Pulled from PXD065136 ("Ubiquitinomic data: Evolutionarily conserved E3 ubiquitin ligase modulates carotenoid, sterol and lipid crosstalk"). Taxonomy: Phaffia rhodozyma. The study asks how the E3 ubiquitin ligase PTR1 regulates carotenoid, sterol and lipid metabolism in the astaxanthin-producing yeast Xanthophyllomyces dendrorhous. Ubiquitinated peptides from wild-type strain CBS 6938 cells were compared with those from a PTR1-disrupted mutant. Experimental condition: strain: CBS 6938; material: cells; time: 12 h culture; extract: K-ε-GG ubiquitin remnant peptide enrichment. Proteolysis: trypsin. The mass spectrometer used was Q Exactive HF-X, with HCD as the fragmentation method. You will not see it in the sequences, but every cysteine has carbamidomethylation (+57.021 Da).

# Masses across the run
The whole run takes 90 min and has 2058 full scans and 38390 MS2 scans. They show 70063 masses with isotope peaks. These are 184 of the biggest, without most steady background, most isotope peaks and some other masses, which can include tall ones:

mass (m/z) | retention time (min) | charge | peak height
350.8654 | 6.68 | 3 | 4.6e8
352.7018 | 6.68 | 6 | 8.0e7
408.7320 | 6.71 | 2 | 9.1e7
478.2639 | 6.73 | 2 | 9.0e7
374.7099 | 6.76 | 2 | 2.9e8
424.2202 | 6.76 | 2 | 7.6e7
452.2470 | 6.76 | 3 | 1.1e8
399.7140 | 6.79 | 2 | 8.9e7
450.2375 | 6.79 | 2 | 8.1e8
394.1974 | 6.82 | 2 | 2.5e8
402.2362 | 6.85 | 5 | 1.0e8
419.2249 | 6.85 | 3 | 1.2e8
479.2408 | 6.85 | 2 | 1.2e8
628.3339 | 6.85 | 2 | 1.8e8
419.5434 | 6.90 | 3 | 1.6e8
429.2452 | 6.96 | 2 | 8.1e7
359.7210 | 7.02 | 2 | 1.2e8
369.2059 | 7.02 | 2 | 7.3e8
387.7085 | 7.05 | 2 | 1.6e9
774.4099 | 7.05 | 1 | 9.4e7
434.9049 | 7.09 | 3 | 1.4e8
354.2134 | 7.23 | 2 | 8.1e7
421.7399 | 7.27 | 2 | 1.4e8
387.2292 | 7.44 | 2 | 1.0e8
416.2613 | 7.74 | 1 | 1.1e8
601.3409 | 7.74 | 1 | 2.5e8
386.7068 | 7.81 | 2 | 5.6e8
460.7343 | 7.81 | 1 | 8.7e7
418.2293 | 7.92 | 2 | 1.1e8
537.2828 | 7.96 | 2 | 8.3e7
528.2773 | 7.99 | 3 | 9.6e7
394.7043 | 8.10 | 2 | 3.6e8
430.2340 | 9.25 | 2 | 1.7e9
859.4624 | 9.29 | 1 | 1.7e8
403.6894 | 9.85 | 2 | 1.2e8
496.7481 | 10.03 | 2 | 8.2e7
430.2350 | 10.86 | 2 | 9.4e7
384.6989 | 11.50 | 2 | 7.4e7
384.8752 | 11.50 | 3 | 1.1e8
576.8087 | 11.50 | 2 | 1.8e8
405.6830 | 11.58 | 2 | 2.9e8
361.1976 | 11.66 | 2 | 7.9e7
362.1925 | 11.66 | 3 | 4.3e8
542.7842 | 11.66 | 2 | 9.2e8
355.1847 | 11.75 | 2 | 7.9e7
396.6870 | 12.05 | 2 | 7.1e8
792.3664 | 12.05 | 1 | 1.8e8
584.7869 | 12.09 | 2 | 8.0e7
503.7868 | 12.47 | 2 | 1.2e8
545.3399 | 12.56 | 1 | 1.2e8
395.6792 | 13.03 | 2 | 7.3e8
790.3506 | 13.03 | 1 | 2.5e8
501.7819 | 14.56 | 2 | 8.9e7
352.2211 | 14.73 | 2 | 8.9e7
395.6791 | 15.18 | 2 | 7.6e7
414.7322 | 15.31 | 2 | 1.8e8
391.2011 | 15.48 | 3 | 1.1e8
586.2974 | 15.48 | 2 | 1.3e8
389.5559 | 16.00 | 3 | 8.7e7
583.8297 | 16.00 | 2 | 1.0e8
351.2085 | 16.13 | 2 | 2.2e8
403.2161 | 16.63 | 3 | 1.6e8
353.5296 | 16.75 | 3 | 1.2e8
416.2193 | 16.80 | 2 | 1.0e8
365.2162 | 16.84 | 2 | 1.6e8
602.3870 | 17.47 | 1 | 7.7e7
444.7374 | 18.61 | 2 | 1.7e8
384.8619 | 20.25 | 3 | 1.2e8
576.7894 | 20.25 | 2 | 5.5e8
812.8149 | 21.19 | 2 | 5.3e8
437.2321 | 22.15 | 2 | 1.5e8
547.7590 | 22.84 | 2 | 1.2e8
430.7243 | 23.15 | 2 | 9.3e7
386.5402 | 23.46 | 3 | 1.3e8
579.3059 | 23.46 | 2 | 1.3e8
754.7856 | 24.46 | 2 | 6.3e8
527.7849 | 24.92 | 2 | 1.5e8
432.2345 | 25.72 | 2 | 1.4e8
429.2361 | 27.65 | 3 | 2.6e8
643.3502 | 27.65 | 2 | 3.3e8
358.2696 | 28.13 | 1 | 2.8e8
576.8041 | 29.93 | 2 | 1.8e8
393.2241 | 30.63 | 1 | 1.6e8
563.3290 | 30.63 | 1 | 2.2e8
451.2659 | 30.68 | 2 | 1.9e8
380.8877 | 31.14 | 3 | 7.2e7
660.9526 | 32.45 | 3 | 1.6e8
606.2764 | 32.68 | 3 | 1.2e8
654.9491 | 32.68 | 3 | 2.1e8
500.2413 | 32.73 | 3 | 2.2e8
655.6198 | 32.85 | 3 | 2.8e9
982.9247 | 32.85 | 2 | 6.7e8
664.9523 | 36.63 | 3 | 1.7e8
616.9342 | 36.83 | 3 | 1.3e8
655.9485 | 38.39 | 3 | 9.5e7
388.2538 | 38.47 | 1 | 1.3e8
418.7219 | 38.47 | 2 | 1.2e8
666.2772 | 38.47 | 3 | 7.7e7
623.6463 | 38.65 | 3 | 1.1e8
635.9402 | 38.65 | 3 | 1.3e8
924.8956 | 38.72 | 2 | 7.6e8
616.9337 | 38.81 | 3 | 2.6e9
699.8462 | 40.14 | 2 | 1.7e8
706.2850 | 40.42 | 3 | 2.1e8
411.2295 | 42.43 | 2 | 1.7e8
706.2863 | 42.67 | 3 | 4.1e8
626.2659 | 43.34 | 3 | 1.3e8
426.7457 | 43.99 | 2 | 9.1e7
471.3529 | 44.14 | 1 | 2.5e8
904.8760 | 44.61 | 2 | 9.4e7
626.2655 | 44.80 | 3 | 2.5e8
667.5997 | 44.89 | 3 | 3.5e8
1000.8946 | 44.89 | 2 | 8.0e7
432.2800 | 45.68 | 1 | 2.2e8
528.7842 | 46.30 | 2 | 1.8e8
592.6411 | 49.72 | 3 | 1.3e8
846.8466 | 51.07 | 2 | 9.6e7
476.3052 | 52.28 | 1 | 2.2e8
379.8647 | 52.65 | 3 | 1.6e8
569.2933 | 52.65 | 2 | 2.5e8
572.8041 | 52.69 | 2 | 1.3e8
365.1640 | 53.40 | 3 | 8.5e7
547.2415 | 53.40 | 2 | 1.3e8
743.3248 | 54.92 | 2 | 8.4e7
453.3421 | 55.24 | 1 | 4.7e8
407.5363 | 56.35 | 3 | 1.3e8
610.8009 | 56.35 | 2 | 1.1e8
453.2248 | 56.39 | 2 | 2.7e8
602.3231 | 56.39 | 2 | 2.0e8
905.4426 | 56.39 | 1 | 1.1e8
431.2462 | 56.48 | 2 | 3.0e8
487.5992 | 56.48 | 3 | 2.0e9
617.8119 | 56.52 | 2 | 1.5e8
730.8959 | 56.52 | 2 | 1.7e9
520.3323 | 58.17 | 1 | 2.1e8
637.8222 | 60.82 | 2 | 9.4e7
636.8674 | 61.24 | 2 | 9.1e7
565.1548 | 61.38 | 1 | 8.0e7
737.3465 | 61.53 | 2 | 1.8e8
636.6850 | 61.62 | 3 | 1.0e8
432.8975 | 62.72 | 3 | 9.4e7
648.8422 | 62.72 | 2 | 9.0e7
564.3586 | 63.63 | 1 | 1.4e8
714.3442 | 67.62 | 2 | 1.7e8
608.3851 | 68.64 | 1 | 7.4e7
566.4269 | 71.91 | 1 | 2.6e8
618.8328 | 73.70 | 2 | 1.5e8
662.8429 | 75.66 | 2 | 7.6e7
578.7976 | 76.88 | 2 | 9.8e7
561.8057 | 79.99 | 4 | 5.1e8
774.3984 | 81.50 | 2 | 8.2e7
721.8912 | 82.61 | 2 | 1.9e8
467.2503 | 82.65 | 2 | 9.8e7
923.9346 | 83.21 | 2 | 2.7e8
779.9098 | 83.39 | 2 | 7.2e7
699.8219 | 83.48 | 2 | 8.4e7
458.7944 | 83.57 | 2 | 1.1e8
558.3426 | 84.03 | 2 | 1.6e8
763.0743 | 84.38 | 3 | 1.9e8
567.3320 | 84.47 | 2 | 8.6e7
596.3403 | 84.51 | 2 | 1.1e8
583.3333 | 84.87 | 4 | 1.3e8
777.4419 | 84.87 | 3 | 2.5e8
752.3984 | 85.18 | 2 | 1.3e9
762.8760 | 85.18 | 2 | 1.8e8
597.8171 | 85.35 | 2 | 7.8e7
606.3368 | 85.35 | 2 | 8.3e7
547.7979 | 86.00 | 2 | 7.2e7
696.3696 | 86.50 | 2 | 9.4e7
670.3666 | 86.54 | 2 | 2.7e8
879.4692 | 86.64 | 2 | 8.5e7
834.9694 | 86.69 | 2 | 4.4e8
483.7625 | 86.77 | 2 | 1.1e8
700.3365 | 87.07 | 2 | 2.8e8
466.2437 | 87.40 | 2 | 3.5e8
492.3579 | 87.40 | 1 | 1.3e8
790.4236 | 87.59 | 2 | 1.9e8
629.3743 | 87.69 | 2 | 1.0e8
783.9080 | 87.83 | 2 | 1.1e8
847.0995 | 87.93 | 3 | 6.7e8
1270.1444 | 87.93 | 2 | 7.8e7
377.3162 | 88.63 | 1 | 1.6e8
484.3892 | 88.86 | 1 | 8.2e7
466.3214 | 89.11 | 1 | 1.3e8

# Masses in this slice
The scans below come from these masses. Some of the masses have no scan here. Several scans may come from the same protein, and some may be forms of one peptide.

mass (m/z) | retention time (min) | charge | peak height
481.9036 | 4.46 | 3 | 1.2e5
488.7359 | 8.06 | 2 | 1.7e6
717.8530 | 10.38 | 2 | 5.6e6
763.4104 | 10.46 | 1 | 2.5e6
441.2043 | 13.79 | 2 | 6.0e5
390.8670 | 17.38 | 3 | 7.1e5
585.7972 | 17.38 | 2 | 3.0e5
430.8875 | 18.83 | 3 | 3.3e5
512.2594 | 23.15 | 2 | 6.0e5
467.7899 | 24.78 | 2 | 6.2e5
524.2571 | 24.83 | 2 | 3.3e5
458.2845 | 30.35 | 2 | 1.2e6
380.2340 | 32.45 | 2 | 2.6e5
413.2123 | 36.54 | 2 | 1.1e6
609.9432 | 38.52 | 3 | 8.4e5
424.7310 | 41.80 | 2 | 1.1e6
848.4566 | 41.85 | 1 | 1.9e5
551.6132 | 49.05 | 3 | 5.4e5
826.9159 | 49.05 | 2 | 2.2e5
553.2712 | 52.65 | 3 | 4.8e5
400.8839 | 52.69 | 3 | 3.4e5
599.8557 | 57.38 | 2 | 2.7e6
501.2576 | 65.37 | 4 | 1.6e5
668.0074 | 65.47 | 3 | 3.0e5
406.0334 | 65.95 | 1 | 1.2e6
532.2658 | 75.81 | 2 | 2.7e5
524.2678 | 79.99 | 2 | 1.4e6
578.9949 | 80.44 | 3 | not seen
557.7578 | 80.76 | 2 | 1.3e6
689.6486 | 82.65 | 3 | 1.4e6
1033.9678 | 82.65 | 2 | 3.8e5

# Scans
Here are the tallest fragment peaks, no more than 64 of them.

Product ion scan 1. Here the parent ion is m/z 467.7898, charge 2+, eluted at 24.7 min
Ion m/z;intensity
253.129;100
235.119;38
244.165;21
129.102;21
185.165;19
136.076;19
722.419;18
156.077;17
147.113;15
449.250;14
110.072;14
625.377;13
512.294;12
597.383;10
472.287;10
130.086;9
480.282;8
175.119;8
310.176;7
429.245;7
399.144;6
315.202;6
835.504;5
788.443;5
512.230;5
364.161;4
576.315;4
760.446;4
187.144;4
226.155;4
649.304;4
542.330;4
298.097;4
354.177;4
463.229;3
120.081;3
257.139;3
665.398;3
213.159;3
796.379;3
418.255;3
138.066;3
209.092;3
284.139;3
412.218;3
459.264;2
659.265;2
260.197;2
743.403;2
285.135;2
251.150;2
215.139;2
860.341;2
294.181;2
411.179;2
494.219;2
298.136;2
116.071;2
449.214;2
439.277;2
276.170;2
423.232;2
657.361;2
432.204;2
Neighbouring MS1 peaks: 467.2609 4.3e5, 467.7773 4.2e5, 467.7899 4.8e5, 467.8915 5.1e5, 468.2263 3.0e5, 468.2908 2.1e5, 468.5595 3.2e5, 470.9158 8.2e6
Candidate sequences:
- VIK(gg)GYLK (high)
Protein: Argininosuccinate lyase (A0A0F7SMB7, Phaffia rhodozyma)
Peak annotations: {"y1-H2O": 129.102, "y1-NH3": 130.086, "Y immonium": 136.076, "y1": 147.113, "a2": 185.165, "b2": 213.159, "y2": 260.197, "y6 2+": 418.255, "int(K(gg)GY)": 463.229, "y4": 480.282, "int(IK(gg)GY)": 576.315, "y5": 722.419, "y6": 835.504}
Probable second peptide in the scan: TCHLM(ox)SNINAPK (3+, m/z 467.89): y2 244.165, y3 315.202, b3 399.144, y4 429.245, b4 512.230, y5 542.330, b5 659.265, y7 743.403, b7 860.341

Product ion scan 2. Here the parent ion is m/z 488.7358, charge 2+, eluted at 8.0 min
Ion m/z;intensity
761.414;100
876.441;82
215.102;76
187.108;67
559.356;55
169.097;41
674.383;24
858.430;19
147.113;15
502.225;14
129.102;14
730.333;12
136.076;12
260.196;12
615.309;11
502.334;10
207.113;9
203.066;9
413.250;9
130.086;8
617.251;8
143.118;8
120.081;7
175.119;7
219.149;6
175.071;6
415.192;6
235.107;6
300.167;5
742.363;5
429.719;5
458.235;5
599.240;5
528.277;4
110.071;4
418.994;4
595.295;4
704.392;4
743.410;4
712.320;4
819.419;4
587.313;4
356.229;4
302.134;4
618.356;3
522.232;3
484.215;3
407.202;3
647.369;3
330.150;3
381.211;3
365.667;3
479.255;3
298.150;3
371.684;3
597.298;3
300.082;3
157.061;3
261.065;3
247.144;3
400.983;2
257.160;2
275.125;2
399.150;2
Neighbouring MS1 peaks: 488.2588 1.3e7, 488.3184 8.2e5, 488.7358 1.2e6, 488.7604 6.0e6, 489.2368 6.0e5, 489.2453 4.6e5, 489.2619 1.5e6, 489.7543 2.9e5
Candidate sequences:
- YAFHHSSK (fairly high)
Protein: Small ribosomal subunit protein mS29 (A0A0F7SUV8, Phaffia rhodozyma)
Peak annotations: {"H immonium": 110.071, "F immonium": 120.081, "y1-H2O": 129.102, "y1-NH3": 130.086, "Y immonium": 136.076, "y1": 147.113, "a2": 207.113, "b2": 235.107, "y5 2+": 298.150, "y6 2+": 371.684, "y7 2+": 407.202, "y4": 458.235, "y5": 595.295, "y6": 742.363}

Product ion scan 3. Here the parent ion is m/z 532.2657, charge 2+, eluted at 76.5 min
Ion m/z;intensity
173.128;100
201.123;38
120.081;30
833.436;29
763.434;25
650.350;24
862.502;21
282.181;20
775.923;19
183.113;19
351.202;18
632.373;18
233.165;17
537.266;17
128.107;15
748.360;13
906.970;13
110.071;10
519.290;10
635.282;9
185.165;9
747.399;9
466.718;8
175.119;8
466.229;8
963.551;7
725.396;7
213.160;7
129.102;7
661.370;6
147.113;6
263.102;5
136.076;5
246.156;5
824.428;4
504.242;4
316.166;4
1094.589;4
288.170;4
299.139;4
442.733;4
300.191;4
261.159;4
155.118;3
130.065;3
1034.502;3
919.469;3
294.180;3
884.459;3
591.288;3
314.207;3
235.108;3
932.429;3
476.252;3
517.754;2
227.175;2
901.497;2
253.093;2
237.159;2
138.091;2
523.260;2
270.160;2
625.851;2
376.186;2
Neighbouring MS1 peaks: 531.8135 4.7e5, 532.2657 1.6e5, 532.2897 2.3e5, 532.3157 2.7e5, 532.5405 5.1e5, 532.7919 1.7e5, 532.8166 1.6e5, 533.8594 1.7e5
Candidate sequences:
- LW(ox)LMEEAR (fairly high)
Protein: Argininosuccinate lyase (A0A0F7SMB7, Phaffia rhodozyma)
Peak annotations: {"y1": 175.119, "y2": 246.156, "a2": 288.170, "b2": 316.166, "y7-H2O 2+": 466.718, "y4": 504.242, "precursor-H2O 2+": 523.260, "y5": 635.282, "y6": 748.360, "y7-H2O": 932.429}
Probable second peptide in the scan: VTVLIADGFK (2+, m/z 531.81): y1 147.113, b2 201.123, y2 294.180, b3 300.191, y3 351.202, y4 466.229, y5 537.266, y6 650.350, y7 763.434, y8 862.502, y9 963.551

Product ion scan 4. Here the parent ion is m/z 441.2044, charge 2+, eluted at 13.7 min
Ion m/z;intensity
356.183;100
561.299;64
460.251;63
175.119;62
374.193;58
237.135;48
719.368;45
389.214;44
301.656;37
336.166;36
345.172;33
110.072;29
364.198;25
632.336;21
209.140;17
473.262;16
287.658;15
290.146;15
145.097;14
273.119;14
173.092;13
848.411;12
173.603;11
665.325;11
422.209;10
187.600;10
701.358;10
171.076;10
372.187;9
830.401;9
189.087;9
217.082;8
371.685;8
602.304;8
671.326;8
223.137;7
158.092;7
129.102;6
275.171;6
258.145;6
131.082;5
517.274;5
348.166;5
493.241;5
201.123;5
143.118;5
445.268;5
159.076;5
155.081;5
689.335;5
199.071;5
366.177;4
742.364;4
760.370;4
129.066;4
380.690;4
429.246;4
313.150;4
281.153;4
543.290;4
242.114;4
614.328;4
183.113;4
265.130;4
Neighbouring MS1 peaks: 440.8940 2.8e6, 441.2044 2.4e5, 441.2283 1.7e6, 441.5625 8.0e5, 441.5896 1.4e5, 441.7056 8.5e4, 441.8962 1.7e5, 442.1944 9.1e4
Candidate sequences:
- TDGFADQK (medium)
Protein: Small ribosomal subunit protein mS29 (A0A0F7SUV8, Phaffia rhodozyma), if the peptide is right
Peak annotations: {"y1-H2O": 129.102, "a2": 189.087, "b2-H2O": 199.071, "b2": 217.082, "y2-NH3": 258.145, "y2": 275.171, "y3-H2O": 372.187, "y6": 665.325}
Probable second peptide in the scan: HVHVESATAVDR (3+, m/z 440.89): y1 175.119, b2 237.135, y2 290.146, b3 374.193, y3 389.214, y4 460.251, b4 473.262, y5 561.299, b5 602.304, y6 632.336, b6 689.335, y7 719.368, b7 760.370, y8 848.411

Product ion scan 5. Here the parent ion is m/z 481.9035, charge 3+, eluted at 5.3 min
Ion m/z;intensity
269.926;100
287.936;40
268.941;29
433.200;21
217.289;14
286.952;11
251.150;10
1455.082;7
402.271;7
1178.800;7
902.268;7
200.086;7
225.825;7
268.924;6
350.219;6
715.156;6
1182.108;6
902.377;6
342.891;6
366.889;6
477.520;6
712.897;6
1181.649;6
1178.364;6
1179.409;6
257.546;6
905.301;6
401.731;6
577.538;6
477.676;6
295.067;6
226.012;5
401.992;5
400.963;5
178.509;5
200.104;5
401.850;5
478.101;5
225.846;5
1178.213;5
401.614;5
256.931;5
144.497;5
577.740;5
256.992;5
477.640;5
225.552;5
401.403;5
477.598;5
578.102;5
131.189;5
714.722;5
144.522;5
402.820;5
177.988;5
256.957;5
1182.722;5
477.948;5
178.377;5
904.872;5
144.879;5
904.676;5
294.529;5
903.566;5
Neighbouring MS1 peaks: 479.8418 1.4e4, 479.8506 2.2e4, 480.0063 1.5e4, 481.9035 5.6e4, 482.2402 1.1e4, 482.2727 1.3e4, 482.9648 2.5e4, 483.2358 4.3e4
Candidate sequences: none found

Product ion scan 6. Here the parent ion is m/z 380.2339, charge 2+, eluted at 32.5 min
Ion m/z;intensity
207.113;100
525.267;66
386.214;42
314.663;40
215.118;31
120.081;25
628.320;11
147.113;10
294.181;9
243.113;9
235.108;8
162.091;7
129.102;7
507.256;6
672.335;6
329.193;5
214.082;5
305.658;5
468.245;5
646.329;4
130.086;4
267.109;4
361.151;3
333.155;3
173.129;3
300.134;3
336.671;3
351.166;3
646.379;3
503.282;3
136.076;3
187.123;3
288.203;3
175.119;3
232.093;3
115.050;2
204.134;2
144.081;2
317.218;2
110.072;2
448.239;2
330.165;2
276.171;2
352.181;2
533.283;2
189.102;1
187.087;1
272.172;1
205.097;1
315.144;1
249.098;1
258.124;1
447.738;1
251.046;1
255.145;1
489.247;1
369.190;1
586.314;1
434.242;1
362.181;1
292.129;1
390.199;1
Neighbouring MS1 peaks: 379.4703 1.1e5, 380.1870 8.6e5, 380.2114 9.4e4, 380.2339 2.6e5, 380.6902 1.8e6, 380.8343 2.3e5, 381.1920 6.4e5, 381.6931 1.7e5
Candidate sequences:
- LSEIIGK (medium)
- LSELLGK (very low)
Protein: Argininosuccinate lyase (A0A0F7SMB7, Phaffia rhodozyma)
Peak annotations for the first candidate: {"y1-H2O": 129.102, "y1-NH3": 130.086, "y1": 147.113, "a2": 173.129, "y2": 204.134, "y3": 317.218, "b3": 330.165, "y6": 646.379}

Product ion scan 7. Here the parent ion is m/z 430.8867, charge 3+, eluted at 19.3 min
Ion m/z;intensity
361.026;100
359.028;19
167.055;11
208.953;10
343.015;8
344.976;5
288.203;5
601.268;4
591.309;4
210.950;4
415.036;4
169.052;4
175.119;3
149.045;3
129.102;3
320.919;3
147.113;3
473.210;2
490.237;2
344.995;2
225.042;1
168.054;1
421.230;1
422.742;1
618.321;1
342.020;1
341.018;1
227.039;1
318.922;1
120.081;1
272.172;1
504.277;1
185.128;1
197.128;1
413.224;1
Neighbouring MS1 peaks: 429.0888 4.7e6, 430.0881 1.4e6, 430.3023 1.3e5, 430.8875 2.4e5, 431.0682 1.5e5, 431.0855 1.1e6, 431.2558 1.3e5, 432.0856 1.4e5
Candidate sequences:
- SRNDQVSTDLR (fairly high)
Protein: Argininosuccinate lyase (A0A0F7SMB7, Phaffia rhodozyma)
Peak annotations: {"y1": 175.119, "y2": 288.203, "b4": 473.210, "y4": 504.277, "y5": 591.309, "b5": 601.268}

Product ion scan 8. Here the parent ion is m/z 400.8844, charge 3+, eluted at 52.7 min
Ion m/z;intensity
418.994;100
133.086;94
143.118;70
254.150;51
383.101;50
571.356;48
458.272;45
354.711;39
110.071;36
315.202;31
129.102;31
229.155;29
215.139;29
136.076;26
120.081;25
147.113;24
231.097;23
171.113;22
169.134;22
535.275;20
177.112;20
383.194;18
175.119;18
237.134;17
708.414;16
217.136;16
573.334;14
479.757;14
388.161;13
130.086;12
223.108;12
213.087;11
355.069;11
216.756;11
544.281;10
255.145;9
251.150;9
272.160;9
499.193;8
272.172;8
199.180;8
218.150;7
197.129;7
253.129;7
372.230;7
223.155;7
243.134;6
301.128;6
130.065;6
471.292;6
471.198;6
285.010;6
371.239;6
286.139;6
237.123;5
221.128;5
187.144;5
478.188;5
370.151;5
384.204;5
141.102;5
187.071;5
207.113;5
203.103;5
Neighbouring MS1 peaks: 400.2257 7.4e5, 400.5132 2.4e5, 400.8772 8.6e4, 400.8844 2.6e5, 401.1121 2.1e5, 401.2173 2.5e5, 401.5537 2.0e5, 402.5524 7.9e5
Candidate sequences:
- LESYHLSVPR (high)
Protein: Small ribosomal subunit protein mS29 (A0A0F7SUV8, Phaffia rhodozyma)
Peak annotations: {"H immonium": 110.071, "Y immonium": 136.076, "y1": 175.119, "a2": 215.139, "y4-NH3 2+": 221.128, "b2": 243.134, "y2-NH3": 255.145, "y2": 272.172, "y6 2+": 354.711, "int(SYH-H2O)": 370.151, "y3": 371.239, "int(SYH)": 388.161, "y4": 458.272, "y8 2+": 479.757, "y9-H2O 2+": 535.275, "y9 2+": 544.281, "y5": 571.356, "y6": 708.414}

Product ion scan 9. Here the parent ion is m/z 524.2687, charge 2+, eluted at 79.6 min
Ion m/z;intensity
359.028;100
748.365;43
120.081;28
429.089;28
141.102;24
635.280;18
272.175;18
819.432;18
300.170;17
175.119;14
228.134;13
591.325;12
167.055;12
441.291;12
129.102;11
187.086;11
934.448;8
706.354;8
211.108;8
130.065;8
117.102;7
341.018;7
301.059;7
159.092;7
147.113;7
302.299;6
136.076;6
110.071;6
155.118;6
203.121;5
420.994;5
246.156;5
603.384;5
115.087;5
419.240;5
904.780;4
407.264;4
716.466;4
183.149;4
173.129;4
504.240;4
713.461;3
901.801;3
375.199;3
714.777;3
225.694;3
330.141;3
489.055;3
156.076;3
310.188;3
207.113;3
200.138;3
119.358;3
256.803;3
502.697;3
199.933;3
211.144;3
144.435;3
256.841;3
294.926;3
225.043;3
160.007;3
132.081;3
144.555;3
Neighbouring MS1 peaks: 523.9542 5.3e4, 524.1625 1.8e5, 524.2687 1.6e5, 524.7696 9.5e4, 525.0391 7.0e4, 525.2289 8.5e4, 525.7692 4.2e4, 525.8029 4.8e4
Compared with scan 3, the neutral mass is about 15.99 Da lighter. Recurring here: scan 3's y1, y2, y4, y5 and y6. Shifted by that mass: scan 3's b2 to 300.170.
Candidate sequences:
- LWLMEEAR (high)
Protein: Argininosuccinate lyase (A0A0F7SMB7, Phaffia rhodozyma)
Peak annotations: {"W immonium": 159.092, "y1": 175.119, "y2": 246.156, "a2": 272.175, "b2": 300.170, "y3": 375.199, "y4": 504.240, "y5": 635.280, "y6": 748.365, "y7": 934.448}

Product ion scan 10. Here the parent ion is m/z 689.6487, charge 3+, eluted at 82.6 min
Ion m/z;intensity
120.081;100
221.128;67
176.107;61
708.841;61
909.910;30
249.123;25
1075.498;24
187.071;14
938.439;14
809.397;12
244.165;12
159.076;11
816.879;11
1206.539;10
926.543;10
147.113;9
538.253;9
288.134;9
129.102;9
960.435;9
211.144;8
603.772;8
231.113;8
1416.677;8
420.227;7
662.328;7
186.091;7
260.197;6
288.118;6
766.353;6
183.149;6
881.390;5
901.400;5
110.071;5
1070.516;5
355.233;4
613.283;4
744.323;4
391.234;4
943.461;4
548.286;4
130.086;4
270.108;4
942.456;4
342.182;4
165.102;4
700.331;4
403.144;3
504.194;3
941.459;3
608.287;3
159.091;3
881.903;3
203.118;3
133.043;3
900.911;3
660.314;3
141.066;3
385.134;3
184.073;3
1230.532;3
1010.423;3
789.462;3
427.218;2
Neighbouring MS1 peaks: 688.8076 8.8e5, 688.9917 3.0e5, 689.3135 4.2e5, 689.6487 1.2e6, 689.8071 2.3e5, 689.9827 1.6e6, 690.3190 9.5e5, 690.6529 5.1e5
Candidate sequences:
- FTGETDPLMHEFNQCLK (high)
Protein: Argininosuccinate lyase (A0A0F7SMB7, Phaffia rhodozyma)
Peak annotations: {"H immonium": 110.071, "F immonium": 120.081, "y1-H2O": 129.102, "y1-NH3": 130.086, "C(cam) immonium": 133.043, "int(TG-H2O)": 141.066, "y1": 147.113, "int(TG)": 159.076, "int(PL-CO)": 183.149, "int(GE)": 187.071, "int(PL)": 211.144, "a2": 221.128, "b2-H2O": 231.113, "b2": 249.123, "y2": 260.197, "int(TGE-H2O)": 270.108, "int(TGE)": 288.118, "b3-H2O": 288.134, "int(PLM)": 342.182, "int(GETD)": 403.144, "y3": 420.227, "int(TDPL)": 427.218, "y8 2+": 538.253, "y4": 548.286, "y9 2+": 603.772, "int(PLMHE)": 608.287, "y10 2+": 660.314, "y5": 662.328, "y11-NH3 2+": 700.331, "y11 2+": 708.841, "y12 2+": 766.353, "y6": 809.397, "y13 2+": 816.879, "y15-H2O 2+": 900.911, "y15-NH3 2+": 901.400, "y15 2+": 909.910, "y7": 938.439, "y16 2+": 960.435, "y8": 1075.498, "y9": 1206.539, "y11": 1416.677}

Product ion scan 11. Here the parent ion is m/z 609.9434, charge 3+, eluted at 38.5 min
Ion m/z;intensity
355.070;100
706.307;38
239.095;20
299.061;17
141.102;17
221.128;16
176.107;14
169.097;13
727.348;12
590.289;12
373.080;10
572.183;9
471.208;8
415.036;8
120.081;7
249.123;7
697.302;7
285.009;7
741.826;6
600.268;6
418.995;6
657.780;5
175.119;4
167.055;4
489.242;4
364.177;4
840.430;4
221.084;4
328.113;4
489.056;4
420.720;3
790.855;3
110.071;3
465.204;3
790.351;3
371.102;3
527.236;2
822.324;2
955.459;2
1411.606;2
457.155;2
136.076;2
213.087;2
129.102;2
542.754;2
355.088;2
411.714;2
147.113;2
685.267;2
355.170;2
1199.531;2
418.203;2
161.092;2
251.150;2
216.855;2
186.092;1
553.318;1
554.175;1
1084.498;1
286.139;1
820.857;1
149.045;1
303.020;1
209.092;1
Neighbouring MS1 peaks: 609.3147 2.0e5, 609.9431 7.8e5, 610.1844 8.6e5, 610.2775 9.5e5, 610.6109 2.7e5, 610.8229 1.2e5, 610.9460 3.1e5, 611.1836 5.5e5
Candidate sequences:
- FTPAPDDEDIHTANER (high)
Protein: Argininosuccinate lyase (A0A0F7SMB7, Phaffia rhodozyma)
Peak annotations: {"H immonium": 110.071, "F immonium": 120.081, "y1": 175.119, "a2": 221.128, "b2": 249.123, "int(PDD)": 328.113, "y6-H2O 2+": 355.170, "y6 2+": 364.177, "y7-H2O 2+": 411.714, "y3": 418.203, "y7 2+": 420.720, "int(PDDE)": 457.155, "y4": 489.242, "y14 3+": 527.236, "y9 2+": 542.754, "int(PDDED)": 572.183, "y5": 590.289, "y10 2+": 600.268, "y11 2+": 657.780, "int(PDDEDI)": 685.267, "y12-H2O 2+": 697.302, "y12 2+": 706.307, "y6": 727.348, "y13 2+": 741.826, "y14 2+": 790.351, "y14 2+ iso1": 790.855, "y7": 840.430, "y8": 955.459, "y9": 1084.498, "y10": 1199.531, "y12": 1411.606}

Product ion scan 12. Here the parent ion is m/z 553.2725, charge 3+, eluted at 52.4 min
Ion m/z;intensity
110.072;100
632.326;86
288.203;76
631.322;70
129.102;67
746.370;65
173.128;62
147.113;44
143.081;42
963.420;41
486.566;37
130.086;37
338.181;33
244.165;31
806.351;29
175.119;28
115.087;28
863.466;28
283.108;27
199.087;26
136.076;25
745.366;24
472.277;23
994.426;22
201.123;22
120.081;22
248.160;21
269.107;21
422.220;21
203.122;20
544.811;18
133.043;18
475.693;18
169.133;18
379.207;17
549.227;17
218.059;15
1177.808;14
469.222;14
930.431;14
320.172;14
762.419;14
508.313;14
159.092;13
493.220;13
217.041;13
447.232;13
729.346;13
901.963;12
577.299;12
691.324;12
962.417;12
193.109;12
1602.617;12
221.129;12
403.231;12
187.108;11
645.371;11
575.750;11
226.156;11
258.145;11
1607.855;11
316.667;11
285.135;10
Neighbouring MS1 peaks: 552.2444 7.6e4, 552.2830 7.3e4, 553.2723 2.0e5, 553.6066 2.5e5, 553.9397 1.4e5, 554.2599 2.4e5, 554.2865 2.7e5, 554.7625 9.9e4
Candidate sequences:
- SLHMVNSDEHFLTK (high)
Protein: Small ribosomal subunit protein mS29 (A0A0F7SUV8, Phaffia rhodozyma)
Peak annotations: {"H immonium": 110.072, "F immonium": 120.081, "y1-H2O": 129.102, "y1-NH3": 130.086, "y1": 147.113, "a2": 173.128, "b2": 201.123, "y2": 248.160, "b3-H2O": 320.172, "b3": 338.181, "b4": 469.222, "y12 3+": 486.566, "y4": 508.313, "b10 2+": 575.750, "y5": 645.371, "y12 2+": 729.346}

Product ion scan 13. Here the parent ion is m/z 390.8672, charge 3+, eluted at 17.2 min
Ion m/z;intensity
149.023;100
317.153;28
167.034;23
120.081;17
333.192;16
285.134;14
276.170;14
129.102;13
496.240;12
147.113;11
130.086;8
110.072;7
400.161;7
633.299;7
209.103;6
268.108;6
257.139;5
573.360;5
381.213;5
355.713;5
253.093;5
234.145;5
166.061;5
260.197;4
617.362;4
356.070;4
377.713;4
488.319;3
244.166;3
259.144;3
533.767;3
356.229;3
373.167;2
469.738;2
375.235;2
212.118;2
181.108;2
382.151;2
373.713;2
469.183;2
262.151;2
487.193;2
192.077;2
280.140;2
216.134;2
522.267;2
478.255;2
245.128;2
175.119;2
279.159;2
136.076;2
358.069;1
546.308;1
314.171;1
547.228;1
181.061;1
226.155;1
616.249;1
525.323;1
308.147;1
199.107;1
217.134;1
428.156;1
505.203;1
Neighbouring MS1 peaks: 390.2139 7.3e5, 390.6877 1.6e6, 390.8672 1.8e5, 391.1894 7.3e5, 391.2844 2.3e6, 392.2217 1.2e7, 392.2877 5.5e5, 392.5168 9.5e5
Candidate sequences:
- SQSNHELLSR (fairly high)
Protein: Small ribosomal subunit protein mS29 (A0A0F7SUV8, Phaffia rhodozyma)
Peak annotations: {"H immonium": 110.072, "y1": 175.119, "y2-NH3": 245.128, "y2": 262.151, "y3": 375.235, "y6 2+": 377.713, "y8-NH3 2+": 469.738, "y8 2+": 478.255, "y4": 488.319, "y9-NH3 2+": 533.767, "y5": 617.362}

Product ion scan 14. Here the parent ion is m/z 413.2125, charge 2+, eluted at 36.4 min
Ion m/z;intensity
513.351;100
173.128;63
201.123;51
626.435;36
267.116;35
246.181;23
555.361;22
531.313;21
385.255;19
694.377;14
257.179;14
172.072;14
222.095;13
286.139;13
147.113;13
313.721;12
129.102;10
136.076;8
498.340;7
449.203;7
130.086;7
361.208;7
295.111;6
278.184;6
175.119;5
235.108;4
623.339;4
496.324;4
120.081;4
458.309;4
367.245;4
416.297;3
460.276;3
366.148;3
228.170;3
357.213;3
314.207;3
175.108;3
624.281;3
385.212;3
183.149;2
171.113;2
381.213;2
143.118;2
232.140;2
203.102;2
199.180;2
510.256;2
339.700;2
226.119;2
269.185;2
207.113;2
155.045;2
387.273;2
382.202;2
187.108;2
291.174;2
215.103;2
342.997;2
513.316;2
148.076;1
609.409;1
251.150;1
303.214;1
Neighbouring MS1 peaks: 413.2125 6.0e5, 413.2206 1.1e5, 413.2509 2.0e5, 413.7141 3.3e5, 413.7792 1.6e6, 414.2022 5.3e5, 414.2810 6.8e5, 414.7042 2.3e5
Candidate sequences:
- MYAVDVK (high)
Protein: Argininosuccinate lyase (A0A0F7SMB7, Phaffia rhodozyma)
Peak annotations: {"y1-H2O": 129.102, "y1-NH3": 130.086, "Y immonium": 136.076, "y1": 147.113, "y2-H2O": 228.170, "y2": 246.181, "a2": 267.116, "int(AVD)": 286.139, "b2": 295.111, "y3": 361.208, "b3": 366.148, "int(YAVD)": 449.203, "y4": 460.276, "y5": 531.313, "y6": 694.377}

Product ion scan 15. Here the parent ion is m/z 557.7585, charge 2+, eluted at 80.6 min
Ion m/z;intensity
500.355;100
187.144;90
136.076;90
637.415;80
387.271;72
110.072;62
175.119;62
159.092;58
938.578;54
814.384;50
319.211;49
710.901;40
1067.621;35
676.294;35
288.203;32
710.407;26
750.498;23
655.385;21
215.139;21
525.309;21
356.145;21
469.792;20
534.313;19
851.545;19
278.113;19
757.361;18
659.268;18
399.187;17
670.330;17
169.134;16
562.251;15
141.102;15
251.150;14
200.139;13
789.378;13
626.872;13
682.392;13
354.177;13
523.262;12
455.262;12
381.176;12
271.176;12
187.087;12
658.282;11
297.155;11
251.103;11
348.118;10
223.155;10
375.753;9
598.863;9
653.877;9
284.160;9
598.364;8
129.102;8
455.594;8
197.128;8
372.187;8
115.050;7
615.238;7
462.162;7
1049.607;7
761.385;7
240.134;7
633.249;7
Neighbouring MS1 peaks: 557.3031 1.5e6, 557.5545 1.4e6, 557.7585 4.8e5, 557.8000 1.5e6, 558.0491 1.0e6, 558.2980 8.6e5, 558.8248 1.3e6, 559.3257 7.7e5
Candidate sequences:
- GGWGSFSFNR (high)
Protein: Small ribosomal subunit protein mS29 (A0A0F7SUV8, Phaffia rhodozyma)
Peak annotations: {"b2": 115.050, "W immonium": 159.092, "y1": 175.119, "y4": 523.262, "y5": 670.330, "y6": 757.361, "y7": 814.384}

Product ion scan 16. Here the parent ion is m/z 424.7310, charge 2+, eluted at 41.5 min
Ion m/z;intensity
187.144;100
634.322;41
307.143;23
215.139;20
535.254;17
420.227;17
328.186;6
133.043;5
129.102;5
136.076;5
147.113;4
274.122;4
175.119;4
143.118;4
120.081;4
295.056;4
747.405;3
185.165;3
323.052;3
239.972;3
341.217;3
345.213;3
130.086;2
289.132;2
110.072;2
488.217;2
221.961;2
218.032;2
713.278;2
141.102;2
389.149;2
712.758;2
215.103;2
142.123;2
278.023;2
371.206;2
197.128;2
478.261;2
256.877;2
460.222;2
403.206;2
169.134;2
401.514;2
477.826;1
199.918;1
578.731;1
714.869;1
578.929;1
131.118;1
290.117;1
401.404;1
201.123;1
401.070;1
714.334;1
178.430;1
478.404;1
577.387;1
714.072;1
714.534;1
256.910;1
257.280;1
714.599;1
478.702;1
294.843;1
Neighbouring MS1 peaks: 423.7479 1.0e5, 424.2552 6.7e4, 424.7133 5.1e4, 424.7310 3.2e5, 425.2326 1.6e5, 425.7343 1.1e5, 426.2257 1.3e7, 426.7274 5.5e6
Candidate sequences:
- TLVDLCK (high)
Protein: Small ribosomal subunit protein mS29 (A0A0F7SUV8, Phaffia rhodozyma)
Peak annotations: {"y1-H2O": 129.102, "y1-NH3": 130.086, "C(cam) immonium": 133.043, "y1": 147.113, "a2": 187.144, "b2-H2O": 197.128, "int(VD)": 215.103, "b2": 215.139, "int(LC)": 274.122, "y2-H2O": 289.132, "y2-NH3": 290.117, "y2": 307.143, "int(LVD)": 328.186, "int(DLC)": 389.149, "y3": 420.227, "int(VDLC)": 488.217, "y4": 535.254, "y5": 634.322, "y6": 747.405}

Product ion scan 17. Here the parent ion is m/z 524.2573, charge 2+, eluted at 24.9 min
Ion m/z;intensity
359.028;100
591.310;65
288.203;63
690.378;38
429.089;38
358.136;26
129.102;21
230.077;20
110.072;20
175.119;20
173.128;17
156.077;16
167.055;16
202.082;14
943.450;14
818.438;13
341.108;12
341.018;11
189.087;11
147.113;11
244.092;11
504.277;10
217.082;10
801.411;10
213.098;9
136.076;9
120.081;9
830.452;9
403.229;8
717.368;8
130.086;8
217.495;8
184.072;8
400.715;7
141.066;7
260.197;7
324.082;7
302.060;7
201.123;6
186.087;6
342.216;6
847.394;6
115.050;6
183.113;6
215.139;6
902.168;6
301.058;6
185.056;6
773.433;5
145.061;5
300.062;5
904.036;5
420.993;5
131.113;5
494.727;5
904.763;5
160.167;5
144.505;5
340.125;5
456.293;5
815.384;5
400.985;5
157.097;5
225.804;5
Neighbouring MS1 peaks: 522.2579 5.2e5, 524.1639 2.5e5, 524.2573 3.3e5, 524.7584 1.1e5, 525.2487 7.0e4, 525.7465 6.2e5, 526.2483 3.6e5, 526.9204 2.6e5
Relative to scan 7, this peptide measures about 243.14 Da lighter. Shared peaks include scan 7's y1, y2, y4 and y5. Shifted by that mass: that scan's b4 to 230.077 (b2 here), b5 to 358.136 (b3 here).
Candidate sequences:
- NDQVSTDLR (high)
Protein: Argininosuccinate lyase (A0A0F7SMB7, Phaffia rhodozyma)
Peak annotations: {"y1": 175.119, "a2": 202.082, "b2": 230.077, "y2": 288.203, "b3-H2O": 340.125, "b3-NH3": 341.108, "b3": 358.136, "y7-H2O 2+": 400.715, "y3": 403.229, "y4": 504.277, "y5": 591.310, "y6": 690.378, "y7-NH3": 801.411, "y7": 818.438}

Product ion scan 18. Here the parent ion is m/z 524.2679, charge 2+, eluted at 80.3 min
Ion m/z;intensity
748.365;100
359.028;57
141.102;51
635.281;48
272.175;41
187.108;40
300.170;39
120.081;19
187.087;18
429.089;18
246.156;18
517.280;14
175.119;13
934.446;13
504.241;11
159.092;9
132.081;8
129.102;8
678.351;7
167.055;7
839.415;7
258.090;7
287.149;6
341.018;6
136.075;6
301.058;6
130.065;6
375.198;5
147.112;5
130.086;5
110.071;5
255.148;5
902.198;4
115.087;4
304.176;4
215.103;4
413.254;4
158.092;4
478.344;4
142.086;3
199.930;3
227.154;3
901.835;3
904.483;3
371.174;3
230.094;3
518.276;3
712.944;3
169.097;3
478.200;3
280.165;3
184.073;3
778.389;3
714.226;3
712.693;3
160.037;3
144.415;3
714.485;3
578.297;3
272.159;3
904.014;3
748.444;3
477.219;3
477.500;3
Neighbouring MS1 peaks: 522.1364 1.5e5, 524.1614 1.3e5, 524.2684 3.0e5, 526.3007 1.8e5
The same precursor as scan 9. Shared peaks include scan 9's b2, y1, y2, y3, y4, y5, y6 and y7.
Candidate sequences:
- LWLMEEAR (high)
Protein: Argininosuccinate lyase (A0A0F7SMB7, Phaffia rhodozyma)
Peak annotations: {"y1-NH3": 158.092, "W immonium": 159.092, "y1": 175.119, "y2": 246.156, "a2": 272.175, "b2": 300.170, "y3": 375.198, "b3": 413.254, "y4": 504.241, "y5": 635.281, "y6": 748.365, "y7": 934.446}

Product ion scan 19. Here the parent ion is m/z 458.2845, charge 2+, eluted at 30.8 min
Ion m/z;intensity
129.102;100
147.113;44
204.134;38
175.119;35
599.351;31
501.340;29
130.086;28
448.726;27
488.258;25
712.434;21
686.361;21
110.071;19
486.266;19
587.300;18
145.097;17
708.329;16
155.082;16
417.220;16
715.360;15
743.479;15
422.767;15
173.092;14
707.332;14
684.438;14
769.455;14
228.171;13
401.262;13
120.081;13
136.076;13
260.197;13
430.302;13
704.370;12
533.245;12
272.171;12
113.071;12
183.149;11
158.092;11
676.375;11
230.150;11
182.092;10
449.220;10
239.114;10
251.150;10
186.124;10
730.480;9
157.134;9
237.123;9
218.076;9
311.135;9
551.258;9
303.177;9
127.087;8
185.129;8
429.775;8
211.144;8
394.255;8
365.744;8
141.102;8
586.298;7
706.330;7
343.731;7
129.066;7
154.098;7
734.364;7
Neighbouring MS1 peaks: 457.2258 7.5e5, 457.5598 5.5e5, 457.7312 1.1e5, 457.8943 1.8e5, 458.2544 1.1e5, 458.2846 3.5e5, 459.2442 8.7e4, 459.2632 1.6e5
Candidate sequences:
- RLSEIIGK (fairly high)
Protein: Argininosuccinate lyase (A0A0F7SMB7, Phaffia rhodozyma)
Peak annotations: {"y1-H2O": 129.102, "y1-NH3": 130.086, "y1": 147.113, "y2-H2O": 186.124, "y2": 204.134, "y4": 430.302, "b4": 486.266, "b5": 599.351, "a6": 684.438, "b6": 712.434, "b7": 769.455}
Probable second peptide in the scan: HTGPGTLSMANAGR (3+, m/z 457.23): y1 175.119, b2 239.114, y3 303.177, y4 417.220, y5 488.258, b6 551.258, y7 706.330

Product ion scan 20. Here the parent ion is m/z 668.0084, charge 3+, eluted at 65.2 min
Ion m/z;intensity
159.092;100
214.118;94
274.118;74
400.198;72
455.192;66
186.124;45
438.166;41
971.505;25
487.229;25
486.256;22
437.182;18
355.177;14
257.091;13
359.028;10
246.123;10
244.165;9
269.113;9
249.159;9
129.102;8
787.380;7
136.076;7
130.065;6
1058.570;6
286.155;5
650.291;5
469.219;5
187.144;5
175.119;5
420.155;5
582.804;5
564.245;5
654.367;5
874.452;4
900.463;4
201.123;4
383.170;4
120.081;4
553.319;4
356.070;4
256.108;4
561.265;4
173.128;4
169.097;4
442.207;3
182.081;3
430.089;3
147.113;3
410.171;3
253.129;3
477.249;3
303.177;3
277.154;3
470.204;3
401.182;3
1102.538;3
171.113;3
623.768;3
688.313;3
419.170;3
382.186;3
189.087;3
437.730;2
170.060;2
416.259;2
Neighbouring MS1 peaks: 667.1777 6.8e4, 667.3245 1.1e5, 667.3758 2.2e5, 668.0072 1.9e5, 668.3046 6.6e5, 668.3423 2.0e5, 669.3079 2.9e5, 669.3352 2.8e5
Candidate sequences:
- SEKEVDVLMPGYTHLQR (fairly high)
Protein: Argininosuccinate lyase (A0A0F7SMB7, Phaffia rhodozyma)
Peak annotations: {"Y immonium": 136.076, "y1": 175.119, "a2": 189.087, "y2-NH3": 286.155, "y2": 303.177, "y3": 416.259, "y7 2+": 437.730, "y8-H2O 2+": 477.249, "y8 2+": 486.256, "y4": 553.319, "y5": 654.367, "b6": 688.313, "b7": 787.380, "y7": 874.452, "b8": 900.463, "y8": 971.505, "y9": 1102.538}

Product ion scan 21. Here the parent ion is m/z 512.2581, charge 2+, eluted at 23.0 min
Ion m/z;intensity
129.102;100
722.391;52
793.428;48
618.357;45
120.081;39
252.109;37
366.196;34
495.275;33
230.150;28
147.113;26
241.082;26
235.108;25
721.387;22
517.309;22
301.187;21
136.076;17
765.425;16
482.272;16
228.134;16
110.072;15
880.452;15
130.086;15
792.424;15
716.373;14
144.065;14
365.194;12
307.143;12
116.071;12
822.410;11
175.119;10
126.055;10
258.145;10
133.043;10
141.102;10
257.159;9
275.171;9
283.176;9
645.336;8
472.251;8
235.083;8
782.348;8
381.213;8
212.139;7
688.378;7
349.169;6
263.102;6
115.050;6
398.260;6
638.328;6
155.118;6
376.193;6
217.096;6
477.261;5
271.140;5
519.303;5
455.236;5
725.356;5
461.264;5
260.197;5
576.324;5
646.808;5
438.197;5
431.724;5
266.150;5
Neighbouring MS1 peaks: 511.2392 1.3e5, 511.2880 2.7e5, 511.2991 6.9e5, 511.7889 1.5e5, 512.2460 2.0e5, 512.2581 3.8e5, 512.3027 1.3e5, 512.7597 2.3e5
Candidate sequences:
- (ac)-TDFTK(gg)QK (high)
Protein: Argininosuccinate lyase (A0A0F7SMB7, Phaffia rhodozyma)
Peak annotations: {"a1": 116.071, "F immonium": 120.081, "y1-H2O": 129.102, "y1-NH3": 130.086, "b1": 144.065, "y1": 147.113, "b2-H2O": 241.082, "y2-H2O": 257.159, "y2-NH3": 258.145, "y2": 275.171, "y6-H2O 2+": 431.724, "int(TK(gg)Q)": 472.251, "y3": 517.309, "y4": 618.357, "y5": 765.425, "y6": 880.452}
Probable second peptide in the scan: TKAPSGVSFK (2+, m/z 511.29): b2 230.150, b3 301.187, y3 381.213, y7 721.387, y8 792.424

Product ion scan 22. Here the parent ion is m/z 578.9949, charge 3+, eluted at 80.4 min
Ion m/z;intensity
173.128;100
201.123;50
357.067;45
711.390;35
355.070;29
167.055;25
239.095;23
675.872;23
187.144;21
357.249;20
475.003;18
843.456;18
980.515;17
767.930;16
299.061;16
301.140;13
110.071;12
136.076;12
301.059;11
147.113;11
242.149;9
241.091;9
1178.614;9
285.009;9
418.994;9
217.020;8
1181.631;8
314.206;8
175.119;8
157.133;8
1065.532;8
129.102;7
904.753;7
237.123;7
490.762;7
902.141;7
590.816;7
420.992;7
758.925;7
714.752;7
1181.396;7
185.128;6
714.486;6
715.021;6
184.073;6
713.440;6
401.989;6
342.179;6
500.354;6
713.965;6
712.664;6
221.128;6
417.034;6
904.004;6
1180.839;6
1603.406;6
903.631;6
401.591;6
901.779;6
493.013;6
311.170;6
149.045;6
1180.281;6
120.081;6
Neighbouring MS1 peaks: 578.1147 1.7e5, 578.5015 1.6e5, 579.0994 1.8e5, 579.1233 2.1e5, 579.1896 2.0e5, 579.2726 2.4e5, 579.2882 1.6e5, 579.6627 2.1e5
Candidate sequences:
- SLLAGLSLHTEQQPLK (high)
Protein: Small ribosomal subunit protein mS29 (A0A0F7SUV8, Phaffia rhodozyma)
Peak annotations: {"H immonium": 110.071, "y1-H2O": 129.102, "y1": 147.113, "int(LA-CO)": 157.133, "a2": 173.128, "int(LA)": 185.128, "b2": 201.123, "int(LAG)": 242.149, "b3": 314.206, "y3": 357.249, "y8 2+": 490.762, "y10 2+": 590.816, "y12 2+": 675.872, "y13 2+": 711.390, "y14-H2O 2+": 758.925, "y14 2+": 767.930, "y7": 843.456, "y8": 980.515}

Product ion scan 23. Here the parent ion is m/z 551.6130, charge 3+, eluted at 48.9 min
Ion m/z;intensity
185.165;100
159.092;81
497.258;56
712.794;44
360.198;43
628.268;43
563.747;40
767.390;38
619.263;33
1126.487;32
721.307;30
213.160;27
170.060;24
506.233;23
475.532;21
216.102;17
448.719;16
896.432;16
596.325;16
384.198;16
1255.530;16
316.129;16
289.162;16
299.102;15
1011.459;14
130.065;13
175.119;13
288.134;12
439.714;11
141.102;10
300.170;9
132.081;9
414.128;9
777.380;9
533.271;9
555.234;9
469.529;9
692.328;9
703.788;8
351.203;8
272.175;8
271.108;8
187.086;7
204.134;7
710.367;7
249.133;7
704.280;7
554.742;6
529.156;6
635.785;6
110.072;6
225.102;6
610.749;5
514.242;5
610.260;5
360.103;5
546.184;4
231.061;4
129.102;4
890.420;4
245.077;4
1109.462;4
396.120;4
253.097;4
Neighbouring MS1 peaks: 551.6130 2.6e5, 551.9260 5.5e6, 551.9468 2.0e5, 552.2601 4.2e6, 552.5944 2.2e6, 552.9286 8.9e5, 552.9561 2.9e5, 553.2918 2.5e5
Candidate sequences:
- VGILNEHEQSEIER (fairly high)
Protein: Argininosuccinate lyase (A0A0F7SMB7, Phaffia rhodozyma)
Peak annotations: {"H immonium": 110.072, "a2": 129.102, "y1": 175.119, "y8 2+": 514.242, "y10 2+": 635.785, "y11 2+": 692.328, "y13 2+": 777.380, "y7": 890.420}

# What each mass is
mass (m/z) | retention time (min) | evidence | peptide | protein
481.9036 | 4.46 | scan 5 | unlabelled | -
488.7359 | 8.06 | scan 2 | YAFHHSSK | Small ribosomal subunit protein mS29 (A0A0F7SUV8)
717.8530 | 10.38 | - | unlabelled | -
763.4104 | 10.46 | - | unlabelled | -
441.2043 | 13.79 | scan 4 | TDGFADQK (uncertain) | Small ribosomal subunit protein mS29 (A0A0F7SUV8), if the peptide is right
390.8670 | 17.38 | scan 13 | SQSNHELLSR | Small ribosomal subunit protein mS29 (A0A0F7SUV8)
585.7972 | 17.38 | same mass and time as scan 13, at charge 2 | SQSNHELLSR | Small ribosomal subunit protein mS29 (A0A0F7SUV8)
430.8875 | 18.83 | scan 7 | SRNDQVSTDLR | Argininosuccinate lyase (A0A0F7SMB7)
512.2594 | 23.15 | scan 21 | (ac)-TDFTK(gg)QK | Argininosuccinate lyase (A0A0F7SMB7)
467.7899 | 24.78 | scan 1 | VIK(gg)GYLK | Argininosuccinate lyase (A0A0F7SMB7)
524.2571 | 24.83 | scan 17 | NDQVSTDLR | Argininosuccinate lyase (A0A0F7SMB7)
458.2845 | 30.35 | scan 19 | RLSEIIGK | Argininosuccinate lyase (A0A0F7SMB7)
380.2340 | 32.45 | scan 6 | LSEIIGK (I or L uncertain) | Argininosuccinate lyase (A0A0F7SMB7)
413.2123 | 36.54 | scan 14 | MYAVDVK | Argininosuccinate lyase (A0A0F7SMB7)
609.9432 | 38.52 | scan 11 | FTPAPDDEDIHTANER | Argininosuccinate lyase (A0A0F7SMB7)
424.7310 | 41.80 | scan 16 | TLVDLCK | Small ribosomal subunit protein mS29 (A0A0F7SUV8)
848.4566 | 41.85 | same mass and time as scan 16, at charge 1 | TLVDLCK | Small ribosomal subunit protein mS29 (A0A0F7SUV8)
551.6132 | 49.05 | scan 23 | VGILNEHEQSEIER | Argininosuccinate lyase (A0A0F7SMB7)
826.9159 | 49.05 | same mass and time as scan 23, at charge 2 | VGILNEHEQSEIER | Argininosuccinate lyase (A0A0F7SMB7)
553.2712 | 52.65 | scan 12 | SLHMVNSDEHFLTK | Small ribosomal subunit protein mS29 (A0A0F7SUV8)
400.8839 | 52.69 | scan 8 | LESYHLSVPR | Small ribosomal subunit protein mS29 (A0A0F7SUV8)
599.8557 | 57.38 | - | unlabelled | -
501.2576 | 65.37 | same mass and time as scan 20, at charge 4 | SEKEVDVLMPGYTHLQR | Argininosuccinate lyase (A0A0F7SMB7)
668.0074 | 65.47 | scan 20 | SEKEVDVLMPGYTHLQR | Argininosuccinate lyase (A0A0F7SMB7)
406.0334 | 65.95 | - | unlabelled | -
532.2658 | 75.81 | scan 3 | LW(ox)LMEEAR | Argininosuccinate lyase (A0A0F7SMB7)
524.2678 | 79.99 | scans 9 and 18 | LWLMEEAR | Argininosuccinate lyase (A0A0F7SMB7)
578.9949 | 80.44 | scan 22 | SLLAGLSLHTEQQPLK | Small ribosomal subunit protein mS29 (A0A0F7SUV8)
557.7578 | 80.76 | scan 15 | GGWGSFSFNR | Small ribosomal subunit protein mS29 (A0A0F7SUV8)
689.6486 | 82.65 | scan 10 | FTGETDPLMHEFNQCLK | Argininosuccinate lyase (A0A0F7SMB7)
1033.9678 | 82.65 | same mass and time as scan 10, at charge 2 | FTGETDPLMHEFNQCLK | Argininosuccinate lyase (A0A0F7SMB7)

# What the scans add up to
- Scans 1, 3, 6, 7, 9, 10, 11, 14, 17, 18, 19, 20, 21 and 23: 12 peptides of Argininosuccinate lyase (A0A0F7SMB7, Phaffia rhodozyma). These scans cover residues 2-8, 14-30, 35-41, 53-66, 80-103, 114-139 and 149-165 of its 464 residues.
- Scans 2, 8, 12, 13, 15, 16 and 22: 7 peptides of Small ribosomal subunit protein mS29 (A0A0F7SUV8, Phaffia rhodozyma). These scans cover residues 65-74, 202-209, 229-238, 293-299, 351-360, 393-408 and 472-485 of its 505 residues. Scan 4 may belong here too.